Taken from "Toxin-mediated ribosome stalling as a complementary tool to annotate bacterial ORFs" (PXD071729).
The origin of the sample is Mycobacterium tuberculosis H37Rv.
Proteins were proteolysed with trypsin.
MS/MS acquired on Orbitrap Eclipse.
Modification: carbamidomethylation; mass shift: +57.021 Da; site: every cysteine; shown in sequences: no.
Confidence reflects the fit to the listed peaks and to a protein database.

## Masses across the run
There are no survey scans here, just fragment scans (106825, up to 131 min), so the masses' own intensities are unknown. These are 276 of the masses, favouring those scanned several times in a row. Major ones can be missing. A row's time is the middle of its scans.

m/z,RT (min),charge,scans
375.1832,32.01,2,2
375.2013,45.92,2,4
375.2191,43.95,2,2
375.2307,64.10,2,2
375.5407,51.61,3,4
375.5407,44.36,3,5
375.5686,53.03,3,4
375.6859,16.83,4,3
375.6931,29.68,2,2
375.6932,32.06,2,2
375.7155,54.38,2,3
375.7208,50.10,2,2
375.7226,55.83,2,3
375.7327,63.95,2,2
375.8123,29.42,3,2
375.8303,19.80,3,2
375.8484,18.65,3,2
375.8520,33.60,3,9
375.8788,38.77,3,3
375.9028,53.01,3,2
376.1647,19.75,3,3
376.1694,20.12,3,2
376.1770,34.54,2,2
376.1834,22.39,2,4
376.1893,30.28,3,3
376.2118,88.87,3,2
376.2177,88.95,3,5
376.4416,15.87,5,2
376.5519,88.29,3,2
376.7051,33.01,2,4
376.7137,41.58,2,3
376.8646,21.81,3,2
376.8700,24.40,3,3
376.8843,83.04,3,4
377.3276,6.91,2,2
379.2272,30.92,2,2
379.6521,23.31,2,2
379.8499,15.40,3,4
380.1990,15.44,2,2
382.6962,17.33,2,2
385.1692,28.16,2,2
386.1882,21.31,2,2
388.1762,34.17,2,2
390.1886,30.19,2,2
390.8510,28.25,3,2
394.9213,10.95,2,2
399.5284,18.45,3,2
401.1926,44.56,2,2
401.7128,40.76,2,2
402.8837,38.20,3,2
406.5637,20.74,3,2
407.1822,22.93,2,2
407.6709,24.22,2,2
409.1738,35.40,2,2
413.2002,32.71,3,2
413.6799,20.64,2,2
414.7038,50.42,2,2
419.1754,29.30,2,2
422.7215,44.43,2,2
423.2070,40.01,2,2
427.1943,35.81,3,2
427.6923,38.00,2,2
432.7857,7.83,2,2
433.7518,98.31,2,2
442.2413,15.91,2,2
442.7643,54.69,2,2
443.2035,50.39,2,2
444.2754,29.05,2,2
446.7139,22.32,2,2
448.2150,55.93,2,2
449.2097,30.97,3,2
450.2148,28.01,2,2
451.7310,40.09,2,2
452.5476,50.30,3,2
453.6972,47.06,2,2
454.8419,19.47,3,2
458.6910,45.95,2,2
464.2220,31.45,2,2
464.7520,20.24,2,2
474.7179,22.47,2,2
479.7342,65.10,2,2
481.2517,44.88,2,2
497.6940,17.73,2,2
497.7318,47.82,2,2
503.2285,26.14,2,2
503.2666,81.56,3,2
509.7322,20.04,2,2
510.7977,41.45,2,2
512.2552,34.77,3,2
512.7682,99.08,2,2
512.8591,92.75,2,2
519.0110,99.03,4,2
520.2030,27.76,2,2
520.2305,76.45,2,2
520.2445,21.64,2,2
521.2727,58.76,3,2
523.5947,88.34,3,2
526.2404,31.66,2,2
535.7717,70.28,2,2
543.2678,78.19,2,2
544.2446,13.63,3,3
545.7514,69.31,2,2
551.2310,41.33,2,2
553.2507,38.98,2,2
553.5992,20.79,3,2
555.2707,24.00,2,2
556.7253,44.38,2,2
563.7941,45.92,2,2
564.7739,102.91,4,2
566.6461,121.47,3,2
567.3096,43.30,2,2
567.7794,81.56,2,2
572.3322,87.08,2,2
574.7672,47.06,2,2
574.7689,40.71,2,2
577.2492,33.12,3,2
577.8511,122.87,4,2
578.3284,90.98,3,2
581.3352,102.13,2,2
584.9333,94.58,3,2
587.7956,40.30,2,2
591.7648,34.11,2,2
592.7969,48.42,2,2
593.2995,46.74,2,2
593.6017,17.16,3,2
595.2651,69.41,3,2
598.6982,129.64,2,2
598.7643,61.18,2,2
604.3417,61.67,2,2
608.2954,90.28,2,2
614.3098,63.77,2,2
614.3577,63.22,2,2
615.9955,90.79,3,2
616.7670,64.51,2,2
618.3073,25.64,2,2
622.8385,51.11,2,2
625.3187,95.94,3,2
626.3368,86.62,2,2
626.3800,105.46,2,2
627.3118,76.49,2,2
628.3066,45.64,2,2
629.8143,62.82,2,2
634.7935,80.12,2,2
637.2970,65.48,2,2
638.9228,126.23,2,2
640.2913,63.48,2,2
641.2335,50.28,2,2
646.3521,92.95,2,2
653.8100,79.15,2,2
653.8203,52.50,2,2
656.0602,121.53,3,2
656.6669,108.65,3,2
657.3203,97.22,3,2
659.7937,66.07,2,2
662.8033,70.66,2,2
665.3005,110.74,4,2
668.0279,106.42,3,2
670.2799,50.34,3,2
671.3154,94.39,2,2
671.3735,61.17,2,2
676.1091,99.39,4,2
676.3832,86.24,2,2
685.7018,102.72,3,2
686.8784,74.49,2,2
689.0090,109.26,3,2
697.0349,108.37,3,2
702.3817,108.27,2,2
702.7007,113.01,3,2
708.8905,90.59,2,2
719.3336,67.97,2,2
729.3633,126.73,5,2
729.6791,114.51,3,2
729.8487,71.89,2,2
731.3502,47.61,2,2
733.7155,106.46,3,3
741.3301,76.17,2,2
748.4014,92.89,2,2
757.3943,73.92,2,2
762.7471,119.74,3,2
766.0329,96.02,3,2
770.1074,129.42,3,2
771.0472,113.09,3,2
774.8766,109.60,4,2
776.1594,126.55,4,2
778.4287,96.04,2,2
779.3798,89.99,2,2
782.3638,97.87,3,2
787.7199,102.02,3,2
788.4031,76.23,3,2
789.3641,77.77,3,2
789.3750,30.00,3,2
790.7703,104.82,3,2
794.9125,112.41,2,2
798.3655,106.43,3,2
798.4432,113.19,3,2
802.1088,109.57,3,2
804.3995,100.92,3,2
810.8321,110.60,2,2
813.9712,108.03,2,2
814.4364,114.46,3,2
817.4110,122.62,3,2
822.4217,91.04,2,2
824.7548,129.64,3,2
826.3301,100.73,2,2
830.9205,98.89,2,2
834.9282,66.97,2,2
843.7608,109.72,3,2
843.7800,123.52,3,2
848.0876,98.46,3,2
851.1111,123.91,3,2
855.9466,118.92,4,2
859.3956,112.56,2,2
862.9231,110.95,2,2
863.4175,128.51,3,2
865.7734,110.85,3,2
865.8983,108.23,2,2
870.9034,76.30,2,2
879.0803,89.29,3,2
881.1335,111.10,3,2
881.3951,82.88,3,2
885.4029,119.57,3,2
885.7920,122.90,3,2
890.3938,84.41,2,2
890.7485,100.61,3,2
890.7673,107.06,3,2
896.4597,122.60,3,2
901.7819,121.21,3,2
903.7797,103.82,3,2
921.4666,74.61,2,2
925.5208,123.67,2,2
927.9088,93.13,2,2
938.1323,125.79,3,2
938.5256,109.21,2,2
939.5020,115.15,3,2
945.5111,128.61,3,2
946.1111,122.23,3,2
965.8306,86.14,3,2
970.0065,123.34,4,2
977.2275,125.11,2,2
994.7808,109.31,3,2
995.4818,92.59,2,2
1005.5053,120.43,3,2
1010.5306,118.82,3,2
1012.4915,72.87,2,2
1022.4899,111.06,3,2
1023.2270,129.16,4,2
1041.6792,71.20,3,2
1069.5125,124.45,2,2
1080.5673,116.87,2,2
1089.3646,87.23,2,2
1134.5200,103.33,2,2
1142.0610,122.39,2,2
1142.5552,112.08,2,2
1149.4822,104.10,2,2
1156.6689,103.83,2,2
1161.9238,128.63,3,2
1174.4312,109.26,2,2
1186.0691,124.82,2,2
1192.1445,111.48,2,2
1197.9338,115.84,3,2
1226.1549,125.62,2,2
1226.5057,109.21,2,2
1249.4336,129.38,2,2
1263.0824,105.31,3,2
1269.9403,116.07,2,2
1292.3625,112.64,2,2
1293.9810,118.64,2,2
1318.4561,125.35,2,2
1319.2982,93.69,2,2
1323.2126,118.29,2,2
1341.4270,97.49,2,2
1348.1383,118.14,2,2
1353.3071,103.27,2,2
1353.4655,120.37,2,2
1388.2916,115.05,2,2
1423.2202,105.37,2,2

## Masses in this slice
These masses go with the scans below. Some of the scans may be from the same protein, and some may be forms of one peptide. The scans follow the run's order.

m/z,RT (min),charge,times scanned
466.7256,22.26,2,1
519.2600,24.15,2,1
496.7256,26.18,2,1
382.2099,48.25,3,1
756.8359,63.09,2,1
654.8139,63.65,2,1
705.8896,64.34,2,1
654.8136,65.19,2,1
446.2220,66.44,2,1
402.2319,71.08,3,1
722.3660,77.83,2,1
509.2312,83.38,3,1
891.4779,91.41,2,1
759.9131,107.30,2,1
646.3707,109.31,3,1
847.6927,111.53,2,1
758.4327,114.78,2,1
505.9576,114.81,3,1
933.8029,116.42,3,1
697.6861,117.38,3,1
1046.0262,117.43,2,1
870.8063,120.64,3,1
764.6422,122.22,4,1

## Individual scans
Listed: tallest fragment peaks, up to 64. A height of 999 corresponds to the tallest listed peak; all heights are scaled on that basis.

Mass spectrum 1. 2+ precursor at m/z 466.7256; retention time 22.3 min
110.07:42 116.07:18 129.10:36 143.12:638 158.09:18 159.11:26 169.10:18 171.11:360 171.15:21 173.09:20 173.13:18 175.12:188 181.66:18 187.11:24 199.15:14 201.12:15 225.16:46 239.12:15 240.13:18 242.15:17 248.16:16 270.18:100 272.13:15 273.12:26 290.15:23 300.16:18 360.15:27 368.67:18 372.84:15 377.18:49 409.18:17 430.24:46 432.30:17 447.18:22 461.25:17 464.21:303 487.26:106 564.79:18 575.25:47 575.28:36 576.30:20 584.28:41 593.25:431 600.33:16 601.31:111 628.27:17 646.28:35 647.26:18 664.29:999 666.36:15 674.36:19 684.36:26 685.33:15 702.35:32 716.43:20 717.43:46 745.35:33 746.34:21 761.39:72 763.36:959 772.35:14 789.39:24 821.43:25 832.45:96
Peak assignments: 175.12 -> y1, 430.24 -> y4, 487.26 -> y5, 601.31 -> y6, 702.35 -> y7, 789.39 -> y8, 158.09 -> y1-NH3, 584.28 -> y6-NH3, 685.33 -> y7-NH3, 116.07 -> a1
Suggested sequence: (ac)-TSTNGPSAR
Estimated confidence: 0.90
Source protein: Putative DNA-binding protein Rv0500A (Rv0500A, P9WKT7)
Probably mixed in: AVVAESSDR [z=2] - 171.11 -> b2, 270.18 -> b3, 290.15 -> y2, 377.18 -> y3, 464.21 -> y4, 593.25 -> y5, 664.29 -> y6, 763.36 -> y7

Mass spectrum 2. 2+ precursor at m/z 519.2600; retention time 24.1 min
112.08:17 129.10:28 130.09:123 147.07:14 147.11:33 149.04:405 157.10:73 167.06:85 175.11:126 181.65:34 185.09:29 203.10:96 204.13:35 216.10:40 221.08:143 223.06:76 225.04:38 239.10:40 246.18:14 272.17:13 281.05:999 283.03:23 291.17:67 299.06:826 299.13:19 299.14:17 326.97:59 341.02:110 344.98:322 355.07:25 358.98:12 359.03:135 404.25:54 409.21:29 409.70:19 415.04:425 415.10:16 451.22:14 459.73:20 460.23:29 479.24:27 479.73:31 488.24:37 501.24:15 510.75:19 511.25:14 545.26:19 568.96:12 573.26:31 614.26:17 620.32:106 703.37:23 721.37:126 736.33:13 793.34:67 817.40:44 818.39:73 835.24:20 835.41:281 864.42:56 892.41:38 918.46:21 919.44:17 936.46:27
Peak assignments: 147.11 -> y1, 204.13 -> y2, 291.17 -> y3, 404.25 -> y4, 620.32 -> y6, 721.37 -> y7, 835.41 -> y8, 936.46 -> y9, 203.10 -> b2, 129.10 -> y1-H2O, 130.09 -> y1-NH3, 703.37 -> y7-H2O, 817.40 -> y8-H2O, 818.39 -> y8-NH3, 409.21 -> y8-H2O++, 409.70 -> y8-NH3++, 918.46 -> y9-H2O, 919.44 -> y9-NH3, 459.73 -> y9-H2O++, 460.23 -> y9-NH3++, 185.09 -> b2-H2O, 299.14 -> b3-H2O, 175.11 -> a2
Suggested sequence: TTNTTDLSGK
Estimated confidence: 0.99
Source protein: Hydroxyacyl-CoA dehydrogenase ChsB1 (chsB1, O53547)
Probably mixed in: RGETEYGVK [z=2] - 246.18 -> y2, 573.26 -> b5, 736.33 -> b6, 793.34 -> b7, 892.41 -> b8

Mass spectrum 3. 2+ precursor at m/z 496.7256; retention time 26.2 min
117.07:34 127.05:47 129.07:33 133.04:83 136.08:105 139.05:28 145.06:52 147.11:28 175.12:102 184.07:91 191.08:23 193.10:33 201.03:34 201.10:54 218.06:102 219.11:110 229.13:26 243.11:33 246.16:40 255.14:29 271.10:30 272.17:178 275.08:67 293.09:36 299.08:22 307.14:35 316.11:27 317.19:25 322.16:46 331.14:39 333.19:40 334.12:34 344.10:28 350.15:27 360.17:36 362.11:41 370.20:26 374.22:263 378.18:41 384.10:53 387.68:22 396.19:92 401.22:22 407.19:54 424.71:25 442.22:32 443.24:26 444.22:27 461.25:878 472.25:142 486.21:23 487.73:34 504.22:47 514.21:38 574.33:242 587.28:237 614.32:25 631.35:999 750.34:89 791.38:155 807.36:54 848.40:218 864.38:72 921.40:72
Peak assignments: 175.12 -> y1, 272.17 -> y2, 401.22 -> y3, 472.25 -> y4, 587.28 -> y5, 750.34 -> y6, 807.36 -> y7, 864.38 -> y8, 921.40 -> y9, 129.07 -> b2, 243.11 -> b4, 255.14 -> y2-NH3, 136.08 -> imm Y
Suggested sequence: AGGGYDAEPR
Estimated confidence: 0.99
Source protein: Beta-lactamase (blaC, P9WKD3)

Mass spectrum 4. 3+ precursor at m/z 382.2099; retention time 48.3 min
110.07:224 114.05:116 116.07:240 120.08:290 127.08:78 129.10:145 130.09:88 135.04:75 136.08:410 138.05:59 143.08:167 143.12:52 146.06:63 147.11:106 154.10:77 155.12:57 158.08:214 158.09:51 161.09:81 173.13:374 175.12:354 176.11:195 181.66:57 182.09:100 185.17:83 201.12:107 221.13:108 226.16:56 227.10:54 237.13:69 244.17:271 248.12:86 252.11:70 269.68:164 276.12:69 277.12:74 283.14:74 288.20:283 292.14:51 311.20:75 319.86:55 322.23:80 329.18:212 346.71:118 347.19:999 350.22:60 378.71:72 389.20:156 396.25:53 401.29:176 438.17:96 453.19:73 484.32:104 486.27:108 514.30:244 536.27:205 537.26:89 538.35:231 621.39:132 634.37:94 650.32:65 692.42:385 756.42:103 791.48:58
Peak assignments: 175.12 -> y1, 288.20 -> y2, 401.29 -> y3, 538.35 -> y4, 269.68 -> y4++, 756.42 -> y6, 378.71 -> y6++, 158.09 -> y1-NH3, 621.39 -> y5-CH4SO, 692.42 -> y6-CH4SO, 346.71 -> y6-CH4SO++, 791.48 -> y7-CH4SO, 161.09 -> a2, 110.07 -> imm H
Suggested sequence: STTVAM(ox)HLLR
Estimated confidence: 0.99
Source protein: CinA-like protein (cinA, P9WPE3)

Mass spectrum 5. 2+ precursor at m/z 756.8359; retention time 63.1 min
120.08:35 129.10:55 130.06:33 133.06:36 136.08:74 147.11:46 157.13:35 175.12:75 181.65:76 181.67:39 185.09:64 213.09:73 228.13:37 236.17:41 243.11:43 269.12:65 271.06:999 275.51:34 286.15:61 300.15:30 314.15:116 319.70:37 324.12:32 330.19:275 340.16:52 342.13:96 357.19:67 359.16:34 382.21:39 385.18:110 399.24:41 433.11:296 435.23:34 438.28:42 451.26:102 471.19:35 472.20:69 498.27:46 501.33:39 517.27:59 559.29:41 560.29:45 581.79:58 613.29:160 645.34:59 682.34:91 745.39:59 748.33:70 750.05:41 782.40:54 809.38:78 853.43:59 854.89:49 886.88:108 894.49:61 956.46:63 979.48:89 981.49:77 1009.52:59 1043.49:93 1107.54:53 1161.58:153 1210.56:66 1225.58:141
Peak assignments: 175.12 -> y1, 435.23 -> y3, 809.38 -> y7, 956.46 -> y8, 1043.49 -> y9, 213.09 -> b2, 342.13 -> b3, 979.48 -> y9-CH4SO, 1107.54 -> y10-CH4SO, 324.12 -> b3-H2O, 185.09 -> a2, 748.33 -> precursor-NH3++, 120.08 -> imm F
Suggested sequence: DPEQSFSATDLM(ox)R
Estimated confidence: 0.90
Source protein: Hydroxyacyl-CoA dehydrogenase ChsB1 (chsB1, O53547)

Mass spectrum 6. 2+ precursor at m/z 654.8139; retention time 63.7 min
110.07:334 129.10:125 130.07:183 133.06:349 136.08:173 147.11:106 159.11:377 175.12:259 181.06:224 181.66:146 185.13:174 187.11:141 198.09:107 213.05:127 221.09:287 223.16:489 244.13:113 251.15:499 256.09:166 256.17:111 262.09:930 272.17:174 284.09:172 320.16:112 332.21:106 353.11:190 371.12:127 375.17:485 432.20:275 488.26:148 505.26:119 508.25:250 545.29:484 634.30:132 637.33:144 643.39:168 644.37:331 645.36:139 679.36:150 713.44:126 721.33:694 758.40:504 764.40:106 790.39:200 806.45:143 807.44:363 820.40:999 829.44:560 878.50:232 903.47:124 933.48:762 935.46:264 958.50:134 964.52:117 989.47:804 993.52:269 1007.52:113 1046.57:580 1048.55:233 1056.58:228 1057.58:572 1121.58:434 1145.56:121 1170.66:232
Peak assignments: 175.12 -> y1, 272.17 -> y2, 432.20 -> y3, 545.29 -> y4, 758.40 -> y6, 829.44 -> y7, 989.47 -> y8, 1145.56 -> y10, 221.09 -> b2, 320.16 -> b3, 136.08 -> imm Y
Suggested sequence: YGVCANVICPR
Estimated confidence: 0.99
Source protein: Hydroxyacyl-CoA dehydrogenase ChsB1 (chsB1, O53547)
Probably mixed in: NM(ox)LLVSECVAR [z=2] - 262.09 -> b2, 375.17 -> b3, 488.26 -> b4, 505.26 -> y4, 634.30 -> y5, 721.33 -> y6, 820.40 -> y7, 933.48 -> y8, 1046.57 -> y9

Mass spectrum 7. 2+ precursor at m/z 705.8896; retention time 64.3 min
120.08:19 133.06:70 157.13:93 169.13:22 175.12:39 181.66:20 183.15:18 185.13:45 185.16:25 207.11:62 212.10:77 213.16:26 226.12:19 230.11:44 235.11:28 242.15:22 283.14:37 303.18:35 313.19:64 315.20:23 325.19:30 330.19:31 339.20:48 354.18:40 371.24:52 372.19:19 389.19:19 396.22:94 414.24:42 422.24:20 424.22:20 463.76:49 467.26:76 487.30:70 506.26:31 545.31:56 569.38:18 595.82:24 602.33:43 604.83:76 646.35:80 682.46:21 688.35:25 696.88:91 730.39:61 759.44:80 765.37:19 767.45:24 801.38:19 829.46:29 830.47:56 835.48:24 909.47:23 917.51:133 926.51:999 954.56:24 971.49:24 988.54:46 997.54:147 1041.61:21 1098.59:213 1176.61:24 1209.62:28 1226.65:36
Peak assignments: 175.12 -> y1, 303.18 -> y3, 487.30 -> y5, 602.33 -> y6, 730.39 -> y7, 829.46 -> y8, 926.51 -> y9, 463.76 -> y9++, 997.54 -> y10, 1098.59 -> y11, 1226.65 -> y12, 185.13 -> b2, 313.19 -> b3, 414.24 -> b4, 909.47 -> y9-NH3, 1209.62 -> y12-NH3, 604.83 -> y12-H2O++, 396.22 -> b4-H2O, 467.26 -> b5-H2O, 157.13 -> a2, 696.88 -> precursor-H2O++, 212.10 -> int(QT-H2O), 230.11 -> int(QT), 242.15 -> int(IQ), 325.19 -> int(PVQ)
Suggested sequence: AIQTAPVQDAIAGR
Estimated confidence: 0.99
Source protein: CinA-like protein (cinA, P9WPE3)

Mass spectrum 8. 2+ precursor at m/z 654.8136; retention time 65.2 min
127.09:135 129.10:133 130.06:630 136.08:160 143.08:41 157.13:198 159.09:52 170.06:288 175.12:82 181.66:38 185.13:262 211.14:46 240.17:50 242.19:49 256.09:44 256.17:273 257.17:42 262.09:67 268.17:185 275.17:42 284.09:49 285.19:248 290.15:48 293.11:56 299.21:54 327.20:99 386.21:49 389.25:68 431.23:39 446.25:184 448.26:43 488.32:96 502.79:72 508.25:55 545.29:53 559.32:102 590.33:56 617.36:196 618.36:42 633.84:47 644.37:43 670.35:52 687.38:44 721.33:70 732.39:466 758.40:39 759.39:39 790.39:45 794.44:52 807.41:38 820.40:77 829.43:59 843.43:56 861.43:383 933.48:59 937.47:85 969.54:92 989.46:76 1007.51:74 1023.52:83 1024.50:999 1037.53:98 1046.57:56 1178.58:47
The same precursor as scan 6, but 2 min later. The peaks in common include scan 6's y1, y4, y6, y7 and y8.
Peak assignments: 175.12 -> y1, 545.29 -> y4, 644.37 -> y5, 758.40 -> y6, 829.43 -> y7, 989.46 -> y8, 136.08 -> imm Y
Suggested sequence: YGVCANVICPR
Estimated confidence: 0.90
Source protein: Hydroxyacyl-CoA dehydrogenase ChsB1 (chsB1, O53547)
Probably mixed in: NM(ox)LLVSECVAR [z=2] - 262.09 -> b2, 721.33 -> y6, 820.40 -> y7, 933.48 -> y8, 1046.57 -> y9

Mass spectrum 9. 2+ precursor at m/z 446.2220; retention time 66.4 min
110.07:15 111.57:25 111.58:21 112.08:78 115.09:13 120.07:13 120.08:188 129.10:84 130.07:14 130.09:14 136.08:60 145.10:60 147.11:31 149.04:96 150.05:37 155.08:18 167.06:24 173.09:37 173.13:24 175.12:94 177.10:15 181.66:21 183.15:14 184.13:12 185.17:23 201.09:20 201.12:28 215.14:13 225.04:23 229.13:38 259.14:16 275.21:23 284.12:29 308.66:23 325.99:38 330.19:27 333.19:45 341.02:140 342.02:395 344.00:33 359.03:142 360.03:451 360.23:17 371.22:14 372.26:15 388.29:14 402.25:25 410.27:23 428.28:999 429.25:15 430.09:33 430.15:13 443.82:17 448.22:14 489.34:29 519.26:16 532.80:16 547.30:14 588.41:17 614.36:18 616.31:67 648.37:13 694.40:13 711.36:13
Peak assignments: 147.11 -> y1, 333.19 -> y2, 448.22 -> y3, 519.26 -> y4, 616.31 -> y5, 308.66 -> y5++, 129.10 -> y1-H2O, 130.09 -> y1-NH3, 120.08 -> imm F
Suggested sequence: AGFPADWK
Estimated confidence: 0.90
Source protein: Beta-lactamase (blaC, P9WKD3)

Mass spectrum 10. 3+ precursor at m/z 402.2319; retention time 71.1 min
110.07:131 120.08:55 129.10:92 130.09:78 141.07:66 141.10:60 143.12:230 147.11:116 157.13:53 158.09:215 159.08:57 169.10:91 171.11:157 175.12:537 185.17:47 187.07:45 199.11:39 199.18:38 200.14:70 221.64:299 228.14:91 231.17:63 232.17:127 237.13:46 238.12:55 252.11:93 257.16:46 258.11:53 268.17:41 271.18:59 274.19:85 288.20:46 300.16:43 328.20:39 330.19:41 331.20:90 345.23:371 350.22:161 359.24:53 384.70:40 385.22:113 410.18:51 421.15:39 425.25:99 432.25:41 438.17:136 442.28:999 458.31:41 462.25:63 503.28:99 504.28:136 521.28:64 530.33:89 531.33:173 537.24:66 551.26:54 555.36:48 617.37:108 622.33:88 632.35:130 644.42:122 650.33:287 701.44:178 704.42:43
Peak assignments: 175.12 -> y1, 274.19 -> y2, 345.23 -> y3, 442.28 -> y4, 221.64 -> y4++, 555.36 -> y5, 350.22 -> b3, 521.28 -> b5, 650.33 -> b6, 158.09 -> y1-NH3, 257.16 -> y2-NH3, 328.20 -> y3-NH3, 425.25 -> y4-NH3, 185.17 -> a2, 622.33 -> a6, 141.10 -> int(PA-CO), 143.12 -> int(AV-CO), 159.08 -> int(GE-CO), 169.10 -> int(PA), 171.11 -> int(AV), 187.07 -> int(GE), 237.13 -> int(VH), 252.11 -> int(HN), 268.17 -> int(PAV), 300.16 -> int(GEL), 438.17 -> int(HNGE), 110.07 -> imm H
Suggested sequence: LVHNGELPAVR
Estimated confidence: 0.99
Source protein: Putative DNA-binding protein Rv0500A (Rv0500A, P9WKT7)

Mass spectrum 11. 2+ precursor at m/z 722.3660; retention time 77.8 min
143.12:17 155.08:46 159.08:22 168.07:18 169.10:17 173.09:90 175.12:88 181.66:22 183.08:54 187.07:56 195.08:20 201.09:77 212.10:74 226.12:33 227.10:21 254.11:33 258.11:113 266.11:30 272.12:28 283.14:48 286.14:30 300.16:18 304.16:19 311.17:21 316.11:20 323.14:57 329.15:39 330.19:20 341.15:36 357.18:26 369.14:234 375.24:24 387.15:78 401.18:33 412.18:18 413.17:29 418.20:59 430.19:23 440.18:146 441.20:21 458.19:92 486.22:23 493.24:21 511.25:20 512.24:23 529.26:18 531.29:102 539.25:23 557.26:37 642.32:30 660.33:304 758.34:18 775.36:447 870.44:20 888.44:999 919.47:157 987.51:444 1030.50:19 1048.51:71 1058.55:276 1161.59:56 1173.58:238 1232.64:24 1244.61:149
Peak assignments: 175.12 -> y1, 375.24 -> y3, 919.47 -> y8, 1048.51 -> y9, 1161.59 -> y10, 1232.64 -> y11, 212.10 -> b2, 283.14 -> b3, 1030.50 -> y9-H2O, 195.08 -> b2-NH3, 266.11 -> b3-NH3
Suggested sequence: NPAIEPANFDSIR
Estimated confidence: 0.90
Source protein: CinA-like protein (cinA, P9WPE3)
Probably mixed in: EAADAVLDEINER [z=2] - 201.09 -> b2, 272.12 -> b3, 304.16 -> y2, 387.15 -> b4, 418.20 -> y3, 458.19 -> b5, 531.29 -> y4, 557.26 -> b6, 660.33 -> y5, 775.36 -> y6, 888.44 -> y7, 987.51 -> y8, 1058.55 -> y9, 1173.58 -> y10, 1244.61 -> y11

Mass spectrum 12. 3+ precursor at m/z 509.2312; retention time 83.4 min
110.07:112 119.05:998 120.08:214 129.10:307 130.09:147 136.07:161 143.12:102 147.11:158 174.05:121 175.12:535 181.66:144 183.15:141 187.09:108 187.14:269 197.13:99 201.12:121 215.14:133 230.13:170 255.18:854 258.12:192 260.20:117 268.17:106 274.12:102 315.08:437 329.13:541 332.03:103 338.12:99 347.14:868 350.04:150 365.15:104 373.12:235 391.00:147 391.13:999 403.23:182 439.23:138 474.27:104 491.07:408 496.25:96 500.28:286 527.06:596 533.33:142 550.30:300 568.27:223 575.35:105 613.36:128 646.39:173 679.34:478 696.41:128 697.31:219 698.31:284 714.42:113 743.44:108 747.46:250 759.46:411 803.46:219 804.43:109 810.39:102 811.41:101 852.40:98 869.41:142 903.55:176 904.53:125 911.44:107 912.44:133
Peak assignments: no ion series assigned
Suggested sequence: unknown

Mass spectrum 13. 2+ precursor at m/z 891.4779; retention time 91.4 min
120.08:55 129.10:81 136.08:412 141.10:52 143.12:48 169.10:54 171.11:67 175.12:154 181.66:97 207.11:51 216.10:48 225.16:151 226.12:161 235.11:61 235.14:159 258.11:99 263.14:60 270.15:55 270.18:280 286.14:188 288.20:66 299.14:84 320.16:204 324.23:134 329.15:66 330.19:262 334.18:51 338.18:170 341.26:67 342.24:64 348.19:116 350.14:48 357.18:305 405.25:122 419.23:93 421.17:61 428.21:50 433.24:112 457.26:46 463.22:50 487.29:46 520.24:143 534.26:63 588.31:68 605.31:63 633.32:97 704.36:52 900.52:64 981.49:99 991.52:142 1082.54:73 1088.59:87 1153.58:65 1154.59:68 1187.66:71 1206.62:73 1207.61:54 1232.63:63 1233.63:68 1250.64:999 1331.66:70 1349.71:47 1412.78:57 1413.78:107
Peak assignments: 175.12 -> y1, 338.18 -> y2, 981.49 -> y9, 1082.54 -> y10, 1153.58 -> y11, 1250.64 -> y12, 1349.71 -> y13, 171.11 -> b2, 270.18 -> b3, 433.24 -> b4, 1232.63 -> y12-H2O, 1233.63 -> y12-NH3, 143.12 -> a2, 405.25 -> a4, 270.15 -> int(PAT), 320.16 -> int(GVY), 419.23 -> int(GVYV), 428.21 -> int(PATGT), 136.08 -> imm Y, 1154.59 -> y11 isotope
Suggested sequence: LGVYVPATGTTAAIEYR
Estimated confidence: 0.99
Source protein: Beta-lactamase (blaC, P9WKD3)

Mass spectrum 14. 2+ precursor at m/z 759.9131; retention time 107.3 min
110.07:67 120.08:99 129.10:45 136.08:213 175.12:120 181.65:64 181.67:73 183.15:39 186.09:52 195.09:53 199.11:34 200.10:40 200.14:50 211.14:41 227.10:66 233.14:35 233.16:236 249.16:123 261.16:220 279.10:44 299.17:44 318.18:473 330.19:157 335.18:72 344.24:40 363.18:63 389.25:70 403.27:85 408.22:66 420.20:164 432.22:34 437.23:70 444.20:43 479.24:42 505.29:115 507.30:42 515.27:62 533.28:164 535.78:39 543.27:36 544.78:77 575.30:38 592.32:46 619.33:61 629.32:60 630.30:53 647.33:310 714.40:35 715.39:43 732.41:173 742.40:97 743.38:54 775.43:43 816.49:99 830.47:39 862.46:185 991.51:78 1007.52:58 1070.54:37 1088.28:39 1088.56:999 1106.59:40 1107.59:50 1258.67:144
Peak assignments: 175.12 -> y1, 389.25 -> y3, 775.43 -> y7, 862.46 -> y8, 991.51 -> y9, 1088.56 -> y10, 544.78 -> y10++, 1258.67 -> y12, 261.16 -> b2, 318.18 -> b3, 535.78 -> y10-H2O++, 592.32 -> y11-H2O++, 233.16 -> a2, 183.15 -> int(LP-CO), 199.11 -> int(PE-CO), 211.14 -> int(LP), 227.10 -> int(PE), 120.08 -> imm F
Suggested sequence: IFGLPESSLADTLR
Estimated confidence: 0.99
Source protein: CinA-like protein (cinA, P9WPE3)

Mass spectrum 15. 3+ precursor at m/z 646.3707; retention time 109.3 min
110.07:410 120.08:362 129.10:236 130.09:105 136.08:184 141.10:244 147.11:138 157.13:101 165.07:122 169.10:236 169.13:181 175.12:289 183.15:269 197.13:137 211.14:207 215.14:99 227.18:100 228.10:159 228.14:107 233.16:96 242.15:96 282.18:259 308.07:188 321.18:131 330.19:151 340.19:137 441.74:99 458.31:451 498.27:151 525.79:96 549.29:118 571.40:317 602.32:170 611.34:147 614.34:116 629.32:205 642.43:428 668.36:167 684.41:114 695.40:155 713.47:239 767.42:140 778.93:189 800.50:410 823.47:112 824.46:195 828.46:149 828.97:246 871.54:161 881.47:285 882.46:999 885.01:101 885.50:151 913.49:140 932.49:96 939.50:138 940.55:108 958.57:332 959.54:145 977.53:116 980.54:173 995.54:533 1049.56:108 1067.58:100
Peak assignments: 147.11 -> y1, 823.47 -> y7, 778.93 -> y14++, 828.46 -> y15++, 885.01 -> y16++, 169.10 -> b2, 282.18 -> b3, 129.10 -> y1-H2O, 130.09 -> y1-NH3, 141.10 -> a2, 110.07 -> imm H, 828.97 -> y15++ isotope, 885.50 -> y16++ isotope
Suggested sequence: APLVAAVLHQNPLTHLDK
Estimated confidence: 0.90
Source protein: Beta-lactamase (blaC, P9WKD3)
Probably mixed in: APLITAQEGVSASAALGLLR [z=3] - 175.12 -> y1, 458.31 -> y4, 571.40 -> y5, 642.43 -> y6, 713.47 -> y7, 800.50 -> y8, 824.46 -> b8, 871.54 -> y9, 958.57 -> y10, 980.54 -> b10

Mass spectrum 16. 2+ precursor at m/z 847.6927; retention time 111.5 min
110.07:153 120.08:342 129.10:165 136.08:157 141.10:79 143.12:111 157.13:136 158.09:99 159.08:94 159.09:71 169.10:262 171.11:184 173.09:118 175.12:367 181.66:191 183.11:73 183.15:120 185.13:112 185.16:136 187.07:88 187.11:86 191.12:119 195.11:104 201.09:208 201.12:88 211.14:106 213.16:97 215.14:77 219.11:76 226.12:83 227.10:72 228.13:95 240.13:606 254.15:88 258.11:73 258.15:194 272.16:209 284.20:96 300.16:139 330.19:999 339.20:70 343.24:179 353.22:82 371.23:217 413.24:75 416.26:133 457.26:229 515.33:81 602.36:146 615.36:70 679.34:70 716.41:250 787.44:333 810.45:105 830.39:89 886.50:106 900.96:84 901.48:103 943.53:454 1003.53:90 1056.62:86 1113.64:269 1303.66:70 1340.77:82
Peak assignments: no ion series assigned
Suggested sequence: no confident match

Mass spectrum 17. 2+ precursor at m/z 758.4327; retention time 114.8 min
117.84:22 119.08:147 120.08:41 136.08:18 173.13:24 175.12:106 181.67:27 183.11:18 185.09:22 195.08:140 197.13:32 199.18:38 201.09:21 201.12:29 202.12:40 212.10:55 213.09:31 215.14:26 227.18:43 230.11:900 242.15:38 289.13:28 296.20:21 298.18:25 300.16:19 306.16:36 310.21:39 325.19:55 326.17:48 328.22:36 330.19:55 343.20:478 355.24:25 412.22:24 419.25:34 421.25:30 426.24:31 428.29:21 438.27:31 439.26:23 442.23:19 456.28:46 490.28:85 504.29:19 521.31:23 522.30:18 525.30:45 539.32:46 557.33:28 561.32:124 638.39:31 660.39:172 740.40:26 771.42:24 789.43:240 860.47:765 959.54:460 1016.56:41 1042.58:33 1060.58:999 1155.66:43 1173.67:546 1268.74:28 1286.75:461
Peak assignments: 175.12 -> y1, 306.16 -> y2, 419.25 -> y3, 490.28 -> y4, 561.32 -> y5, 660.39 -> y6, 789.43 -> y7, 860.47 -> y8, 959.54 -> y9, 1060.58 -> y10, 1173.67 -> y11, 1286.75 -> y12, 230.11 -> b2, 343.20 -> b3, 456.28 -> b4, 557.33 -> b5, 289.13 -> y2-NH3, 771.42 -> y7-H2O, 1042.58 -> y10-H2O, 1155.66 -> y11-H2O, 1268.74 -> y12-H2O, 212.10 -> b2-H2O, 213.09 -> b2-NH3, 325.19 -> b3-H2O, 326.17 -> b3-NH3, 438.27 -> b4-H2O, 439.26 -> b4-NH3, 539.32 -> b5-H2O, 638.39 -> b6-H2O, 202.12 -> a2, 428.29 -> a4, 173.13 -> int(TV-CO), 183.11 -> int(TV-H2O), 197.13 -> int(LT-H2O), 199.18 -> int(LL-CO), 201.09 -> int(AE), 201.12 -> int(TV), 215.14 -> int(LT), 227.18 -> int(LL), 242.15 -> int(QL), 300.16 -> int(VAE), 310.21 -> int(LLT-H2O), 328.22 -> int(LLT), 355.24 -> int(QLL)
Suggested sequence: TQLLTVAEVAALMR
Estimated confidence: 0.99
Source protein: Putative DNA-binding protein Rv0500A (Rv0500A, P9WKT7)

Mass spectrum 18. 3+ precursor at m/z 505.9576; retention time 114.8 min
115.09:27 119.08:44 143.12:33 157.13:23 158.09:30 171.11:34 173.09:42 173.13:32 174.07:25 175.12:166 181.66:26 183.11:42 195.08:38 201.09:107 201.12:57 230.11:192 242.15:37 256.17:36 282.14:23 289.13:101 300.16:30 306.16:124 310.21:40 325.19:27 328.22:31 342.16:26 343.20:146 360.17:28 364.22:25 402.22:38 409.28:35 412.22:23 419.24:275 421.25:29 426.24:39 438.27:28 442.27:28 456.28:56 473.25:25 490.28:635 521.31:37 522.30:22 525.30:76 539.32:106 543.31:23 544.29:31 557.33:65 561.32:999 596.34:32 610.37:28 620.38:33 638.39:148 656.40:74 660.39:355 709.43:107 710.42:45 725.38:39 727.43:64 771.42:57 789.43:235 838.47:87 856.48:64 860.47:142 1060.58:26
The same neutral mass as scan 17, at another charge and at about the same time. The peaks in common include scan 17's y2, y3, y4, y5, y6, y7, y8 and y10.
Peak assignments: 175.12 -> y1, 306.16 -> y2, 419.24 -> y3, 490.28 -> y4, 561.32 -> y5, 660.39 -> y6, 789.43 -> y7, 860.47 -> y8, 1060.58 -> y10, 230.11 -> b2, 343.20 -> b3, 456.28 -> b4, 557.33 -> b5, 656.40 -> b6, 727.43 -> b7, 856.48 -> b8, 158.09 -> y1-NH3, 289.13 -> y2-NH3, 402.22 -> y3-NH3, 473.25 -> y4-NH3, 544.29 -> y5-NH3, 771.42 -> y7-H2O, 325.19 -> b3-H2O, 438.27 -> b4-H2O, 539.32 -> b5-H2O, 638.39 -> b6-H2O, 709.43 -> b7-H2O, 838.47 -> b8-H2O, 143.12 -> int(VA-CO), 171.11 -> int(VA), 173.09 -> int(AE-CO), 173.13 -> int(TV-CO), 183.11 -> int(TV-H2O), 201.09 -> int(AE), 201.12 -> int(TV), 242.15 -> int(QL), 256.17 -> int(AAL), 282.14 -> int(VAE-H2O), 300.16 -> int(VAE), 310.21 -> int(LLT-H2O), 328.22 -> int(LLT)
Suggested sequence: TQLLTVAEVAALMR
Estimated confidence: 0.99
Source protein: Putative DNA-binding protein Rv0500A (Rv0500A, P9WKT7)

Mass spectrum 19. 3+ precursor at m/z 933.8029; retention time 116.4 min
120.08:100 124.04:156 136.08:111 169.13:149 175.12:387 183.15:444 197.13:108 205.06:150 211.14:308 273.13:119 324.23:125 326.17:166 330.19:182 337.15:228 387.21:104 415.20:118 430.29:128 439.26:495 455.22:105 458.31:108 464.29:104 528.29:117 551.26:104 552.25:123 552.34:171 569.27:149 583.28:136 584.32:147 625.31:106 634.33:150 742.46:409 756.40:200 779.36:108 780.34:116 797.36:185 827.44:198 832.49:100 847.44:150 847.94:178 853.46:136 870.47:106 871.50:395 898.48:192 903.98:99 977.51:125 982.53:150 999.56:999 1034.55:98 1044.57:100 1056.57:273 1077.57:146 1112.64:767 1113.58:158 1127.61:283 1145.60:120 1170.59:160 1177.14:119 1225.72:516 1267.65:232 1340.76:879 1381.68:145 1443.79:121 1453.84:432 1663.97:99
Peak assignments: 175.12 -> y1, 756.40 -> y6, 827.44 -> y7, 898.48 -> y8, 1113.58 -> y11, 1170.59 -> y12, 1267.65 -> y13, 634.33 -> y13++, 1381.68 -> y15, 625.31 -> y13-H2O++, 120.08 -> imm F, 136.08 -> imm Y
Suggested sequence: YSDGTAANLLLADLGGPGGGTAAFTGYLR
Estimated confidence: 0.90
Source protein: Beta-lactamase (blaC, P9WKD3)
Probably mixed in: GM(ox)PLLDLIQEGNLGLIR [z=2] - 205.06 -> b2, 415.20 -> b4, 458.31 -> y4, 528.29 -> b5, 742.46 -> y7, 871.50 -> y8, 999.56 -> y9, 1112.64 -> y10, 1225.72 -> y11, 1340.76 -> y12, 1453.84 -> y13, 1663.97 -> y15

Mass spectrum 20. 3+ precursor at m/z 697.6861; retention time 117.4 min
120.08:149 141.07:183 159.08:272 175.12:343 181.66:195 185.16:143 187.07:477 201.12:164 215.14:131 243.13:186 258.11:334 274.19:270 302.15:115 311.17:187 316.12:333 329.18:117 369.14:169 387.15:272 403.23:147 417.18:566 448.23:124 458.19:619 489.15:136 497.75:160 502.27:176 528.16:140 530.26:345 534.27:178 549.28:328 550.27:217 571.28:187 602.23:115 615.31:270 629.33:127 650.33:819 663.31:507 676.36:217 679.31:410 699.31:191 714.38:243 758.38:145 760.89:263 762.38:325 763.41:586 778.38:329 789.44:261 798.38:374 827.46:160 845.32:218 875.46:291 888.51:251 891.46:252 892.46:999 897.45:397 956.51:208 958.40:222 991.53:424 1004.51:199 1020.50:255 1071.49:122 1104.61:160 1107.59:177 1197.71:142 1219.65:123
Peak assignments: 175.12 -> y1, 448.23 -> y3, 549.28 -> y4, 650.33 -> y5, 763.41 -> y6, 892.46 -> y7, 991.53 -> y8, 1104.61 -> y9, 1219.65 -> y10, 760.89 -> y13++, 187.07 -> b2, 316.12 -> b3, 387.15 -> b4, 458.19 -> b5, 571.28 -> b6, 369.14 -> b4-H2O, 159.08 -> a2, 302.15 -> int(PGF), 417.18 -> int(PGFD), 530.26 -> int(PGFDL), 629.33 -> int(PGFDLV), 120.08 -> imm F
Suggested sequence: DAEAAIPGFDLVEITTCLR
Estimated confidence: 0.99
Source protein: CinA-like protein (cinA, P9WPE3)
Probably mixed in: ADAVDDEELLELVEM(ox)EVR [z=3] - 258.11 -> b3, 274.19 -> y2, 403.23 -> y3, 679.31 -> y5, 778.38 -> y6, 845.32 -> b8, 891.46 -> y7, 958.40 -> b9, 1020.50 -> y8, 1071.49 -> b10

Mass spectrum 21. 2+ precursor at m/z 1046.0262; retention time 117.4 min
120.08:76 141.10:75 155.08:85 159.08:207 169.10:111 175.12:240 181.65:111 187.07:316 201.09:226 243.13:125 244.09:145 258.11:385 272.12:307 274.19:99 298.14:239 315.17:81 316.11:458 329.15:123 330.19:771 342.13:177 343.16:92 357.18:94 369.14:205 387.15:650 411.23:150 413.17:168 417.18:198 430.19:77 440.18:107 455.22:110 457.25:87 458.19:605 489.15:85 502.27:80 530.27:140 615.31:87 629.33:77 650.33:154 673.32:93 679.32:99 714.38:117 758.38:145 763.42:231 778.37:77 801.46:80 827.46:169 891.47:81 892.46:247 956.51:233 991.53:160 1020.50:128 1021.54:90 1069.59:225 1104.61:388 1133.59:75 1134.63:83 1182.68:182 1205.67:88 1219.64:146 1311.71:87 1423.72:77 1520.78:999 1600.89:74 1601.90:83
The same neutral mass as scan 20, at another charge and at about the same time. Shared peaks include scan 20's b5, y1, y5, y6, y7, y8, y9 and y10.
Peak assignments: 175.12 -> y1, 650.33 -> y5, 763.42 -> y6, 892.46 -> y7, 991.53 -> y8, 1104.61 -> y9, 1219.64 -> y10, 1423.72 -> y12, 1520.78 -> y13, 187.07 -> b2, 316.11 -> b3, 387.15 -> b4, 458.19 -> b5, 369.14 -> b4-H2O, 440.18 -> b5-H2O, 159.08 -> a2, 430.19 -> a5, 155.08 -> int(PG), 201.09 -> int(AE), 243.13 -> int(EI), 272.12 -> int(AEA), 343.16 -> int(AEAA), 417.18 -> int(PGFD), 530.27 -> int(PGFDL), 629.33 -> int(PGFDLV), 120.08 -> imm F
Suggested sequence: DAEAAIPGFDLVEITTCLR
Estimated confidence: 0.99
Source protein: CinA-like protein (cinA, P9WPE3)
Probably mixed in: ADAVDDEELLELVEM(ox)EVR [z=2] - 258.11 -> b3, 274.19 -> y2, 357.18 -> b4, 778.37 -> y6, 891.47 -> y7, 1020.50 -> y8, 1133.59 -> y9

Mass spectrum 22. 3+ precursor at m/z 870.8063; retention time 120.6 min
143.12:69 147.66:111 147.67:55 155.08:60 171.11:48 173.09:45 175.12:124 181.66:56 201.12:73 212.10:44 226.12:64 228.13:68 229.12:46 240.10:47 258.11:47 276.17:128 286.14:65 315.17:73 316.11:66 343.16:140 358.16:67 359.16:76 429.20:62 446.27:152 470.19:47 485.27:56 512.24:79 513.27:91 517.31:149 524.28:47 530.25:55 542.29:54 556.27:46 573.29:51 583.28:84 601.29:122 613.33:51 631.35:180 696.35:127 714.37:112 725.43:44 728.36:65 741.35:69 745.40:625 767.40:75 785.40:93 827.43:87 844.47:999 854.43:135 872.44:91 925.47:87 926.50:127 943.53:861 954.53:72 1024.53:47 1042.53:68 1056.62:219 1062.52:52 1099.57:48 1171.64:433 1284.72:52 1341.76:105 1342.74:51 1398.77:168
Peak assignments: 175.12 -> y1, 276.17 -> y2, 446.27 -> y4, 517.31 -> y5, 631.35 -> y6, 745.40 -> y7, 844.47 -> y8, 943.53 -> y9, 1056.62 -> y10, 1171.64 -> y11, 1284.72 -> y12, 1341.76 -> y13, 1398.77 -> y14, 173.09 -> b2, 359.16 -> b4, 601.29 -> b6, 714.37 -> b7, 785.40 -> b8, 872.44 -> b9, 1099.57 -> b12, 827.43 -> y8-NH3, 155.08 -> b2-H2O, 226.12 -> b3-H2O, 470.19 -> b5-H2O, 583.28 -> b6-H2O, 696.35 -> b7-H2O, 767.40 -> b8-H2O, 854.43 -> b9-H2O, 925.47 -> b10-H2O, 1024.53 -> b11-H2O, 573.29 -> a6, 143.12 -> int(AV-CO), 171.11 -> int(AV), 201.12 -> int(LD-CO), 228.13 -> int(AVG), 229.12 -> int(LD), 286.14 -> int(GLD), 315.17 -> int(SAVG), 316.11 -> int(ADE), 343.16 -> int(GGLD), 358.16 -> int(DEL), 429.20 -> int(ADEL)
Suggested sequence: ATADELLASAVGLGGLDIVVNNAGITR
Estimated confidence: 0.99
Source protein: Hydroxyacyl-CoA dehydrogenase ChsB1 (chsB1, O53547)

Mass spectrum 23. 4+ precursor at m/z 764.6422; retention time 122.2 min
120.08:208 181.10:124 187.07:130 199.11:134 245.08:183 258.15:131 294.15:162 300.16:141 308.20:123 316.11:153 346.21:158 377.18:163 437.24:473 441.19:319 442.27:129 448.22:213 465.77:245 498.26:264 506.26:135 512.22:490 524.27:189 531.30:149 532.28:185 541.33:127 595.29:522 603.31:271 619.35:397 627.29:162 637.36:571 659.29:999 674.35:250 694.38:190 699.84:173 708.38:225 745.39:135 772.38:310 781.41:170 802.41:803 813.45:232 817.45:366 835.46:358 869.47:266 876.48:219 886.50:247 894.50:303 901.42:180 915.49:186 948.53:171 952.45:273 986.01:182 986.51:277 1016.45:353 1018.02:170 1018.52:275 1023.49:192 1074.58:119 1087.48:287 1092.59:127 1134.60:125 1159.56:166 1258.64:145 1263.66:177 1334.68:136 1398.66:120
Peak assignments: 346.21 -> y4, 532.28 -> y6, 603.31 -> y7, 674.35 -> y8, 745.39 -> y9, 802.41 -> y10, 915.49 -> y11, 1159.56 -> y13, 1258.64 -> y14, 442.27 -> b5, 541.33 -> b6, 869.47 -> b9, 258.15 -> y3-NH3
Suggested sequence: LGATVVVNDVASALDASDVVDEIGAAAADAGAK
Estimated confidence: 0.90
Source protein: Hydroxyacyl-CoA dehydrogenase ChsB1 (chsB1, O53547)

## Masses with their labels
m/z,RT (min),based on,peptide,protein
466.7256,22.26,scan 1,(ac)-TSTNGPSAR,Rv0500A
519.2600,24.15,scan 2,TTNTTDLSGK,chsB1
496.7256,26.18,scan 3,AGGGYDAEPR,blaC
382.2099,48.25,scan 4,STTVAM(ox)HLLR,cinA
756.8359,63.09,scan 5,DPEQSFSATDLM(ox)R,chsB1
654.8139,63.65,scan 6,YGVCANVICPR,chsB1
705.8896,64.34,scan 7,AIQTAPVQDAIAGR,cinA
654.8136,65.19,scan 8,YGVCANVICPR,chsB1
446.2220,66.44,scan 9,AGFPADWK,blaC
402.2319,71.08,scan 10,LVHNGELPAVR,Rv0500A
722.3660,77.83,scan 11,NPAIEPANFDSIR,cinA
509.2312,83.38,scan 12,unknown,-
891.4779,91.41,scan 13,LGVYVPATGTTAAIEYR,blaC
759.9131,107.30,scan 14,IFGLPESSLADTLR,cinA
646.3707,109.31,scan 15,APLVAAVLHQNPLTHLDK,blaC
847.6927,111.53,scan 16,unknown,-
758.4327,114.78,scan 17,TQLLTVAEVAALMR,Rv0500A
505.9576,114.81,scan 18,TQLLTVAEVAALMR,Rv0500A
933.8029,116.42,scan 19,YSDGTAANLLLADLGGPGGGTAAFTGYLR,blaC
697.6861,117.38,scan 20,DAEAAIPGFDLVEITTCLR,cinA
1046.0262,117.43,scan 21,DAEAAIPGFDLVEITTCLR,cinA
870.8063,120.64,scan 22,ATADELLASAVGLGGLDIVVNNAGITR,chsB1
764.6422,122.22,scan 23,LGATVVVNDVASALDASDVVDEIGAAAADAGAK,chsB1

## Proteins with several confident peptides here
- Scans 1, 10, 17 and 18: 3 peptides of Putative DNA-binding protein Rv0500A (Rv0500A, P9WKT7). These scans cover residues 2-10, 22-35 and 44-54 of its 78 residues.
- Scans 2, 5, 6, 8, 22 and 23: 5 peptides of Hydroxyacyl-CoA dehydrogenase ChsB1 (chsB1, O53547). These scans cover residues 12-21, 43-75, 87-113, 202-212 and 304-316 of its 317 residues.
- Scans 3, 9, 13, 15 and 19: 5 peptides of Beta-lactamase (blaC, P9WKD3). These scans cover residues 59-75, 88-105, 141-169, 239-246 and 282-291 of its 307 residues.
- Scans 4, 7, 11, 14, 20 and 21: 5 peptides of CinA-like protein (cinA, P9WPE3). These scans cover residues 115-127, 177-190, 200-232 and 411-420 of its 430 residues.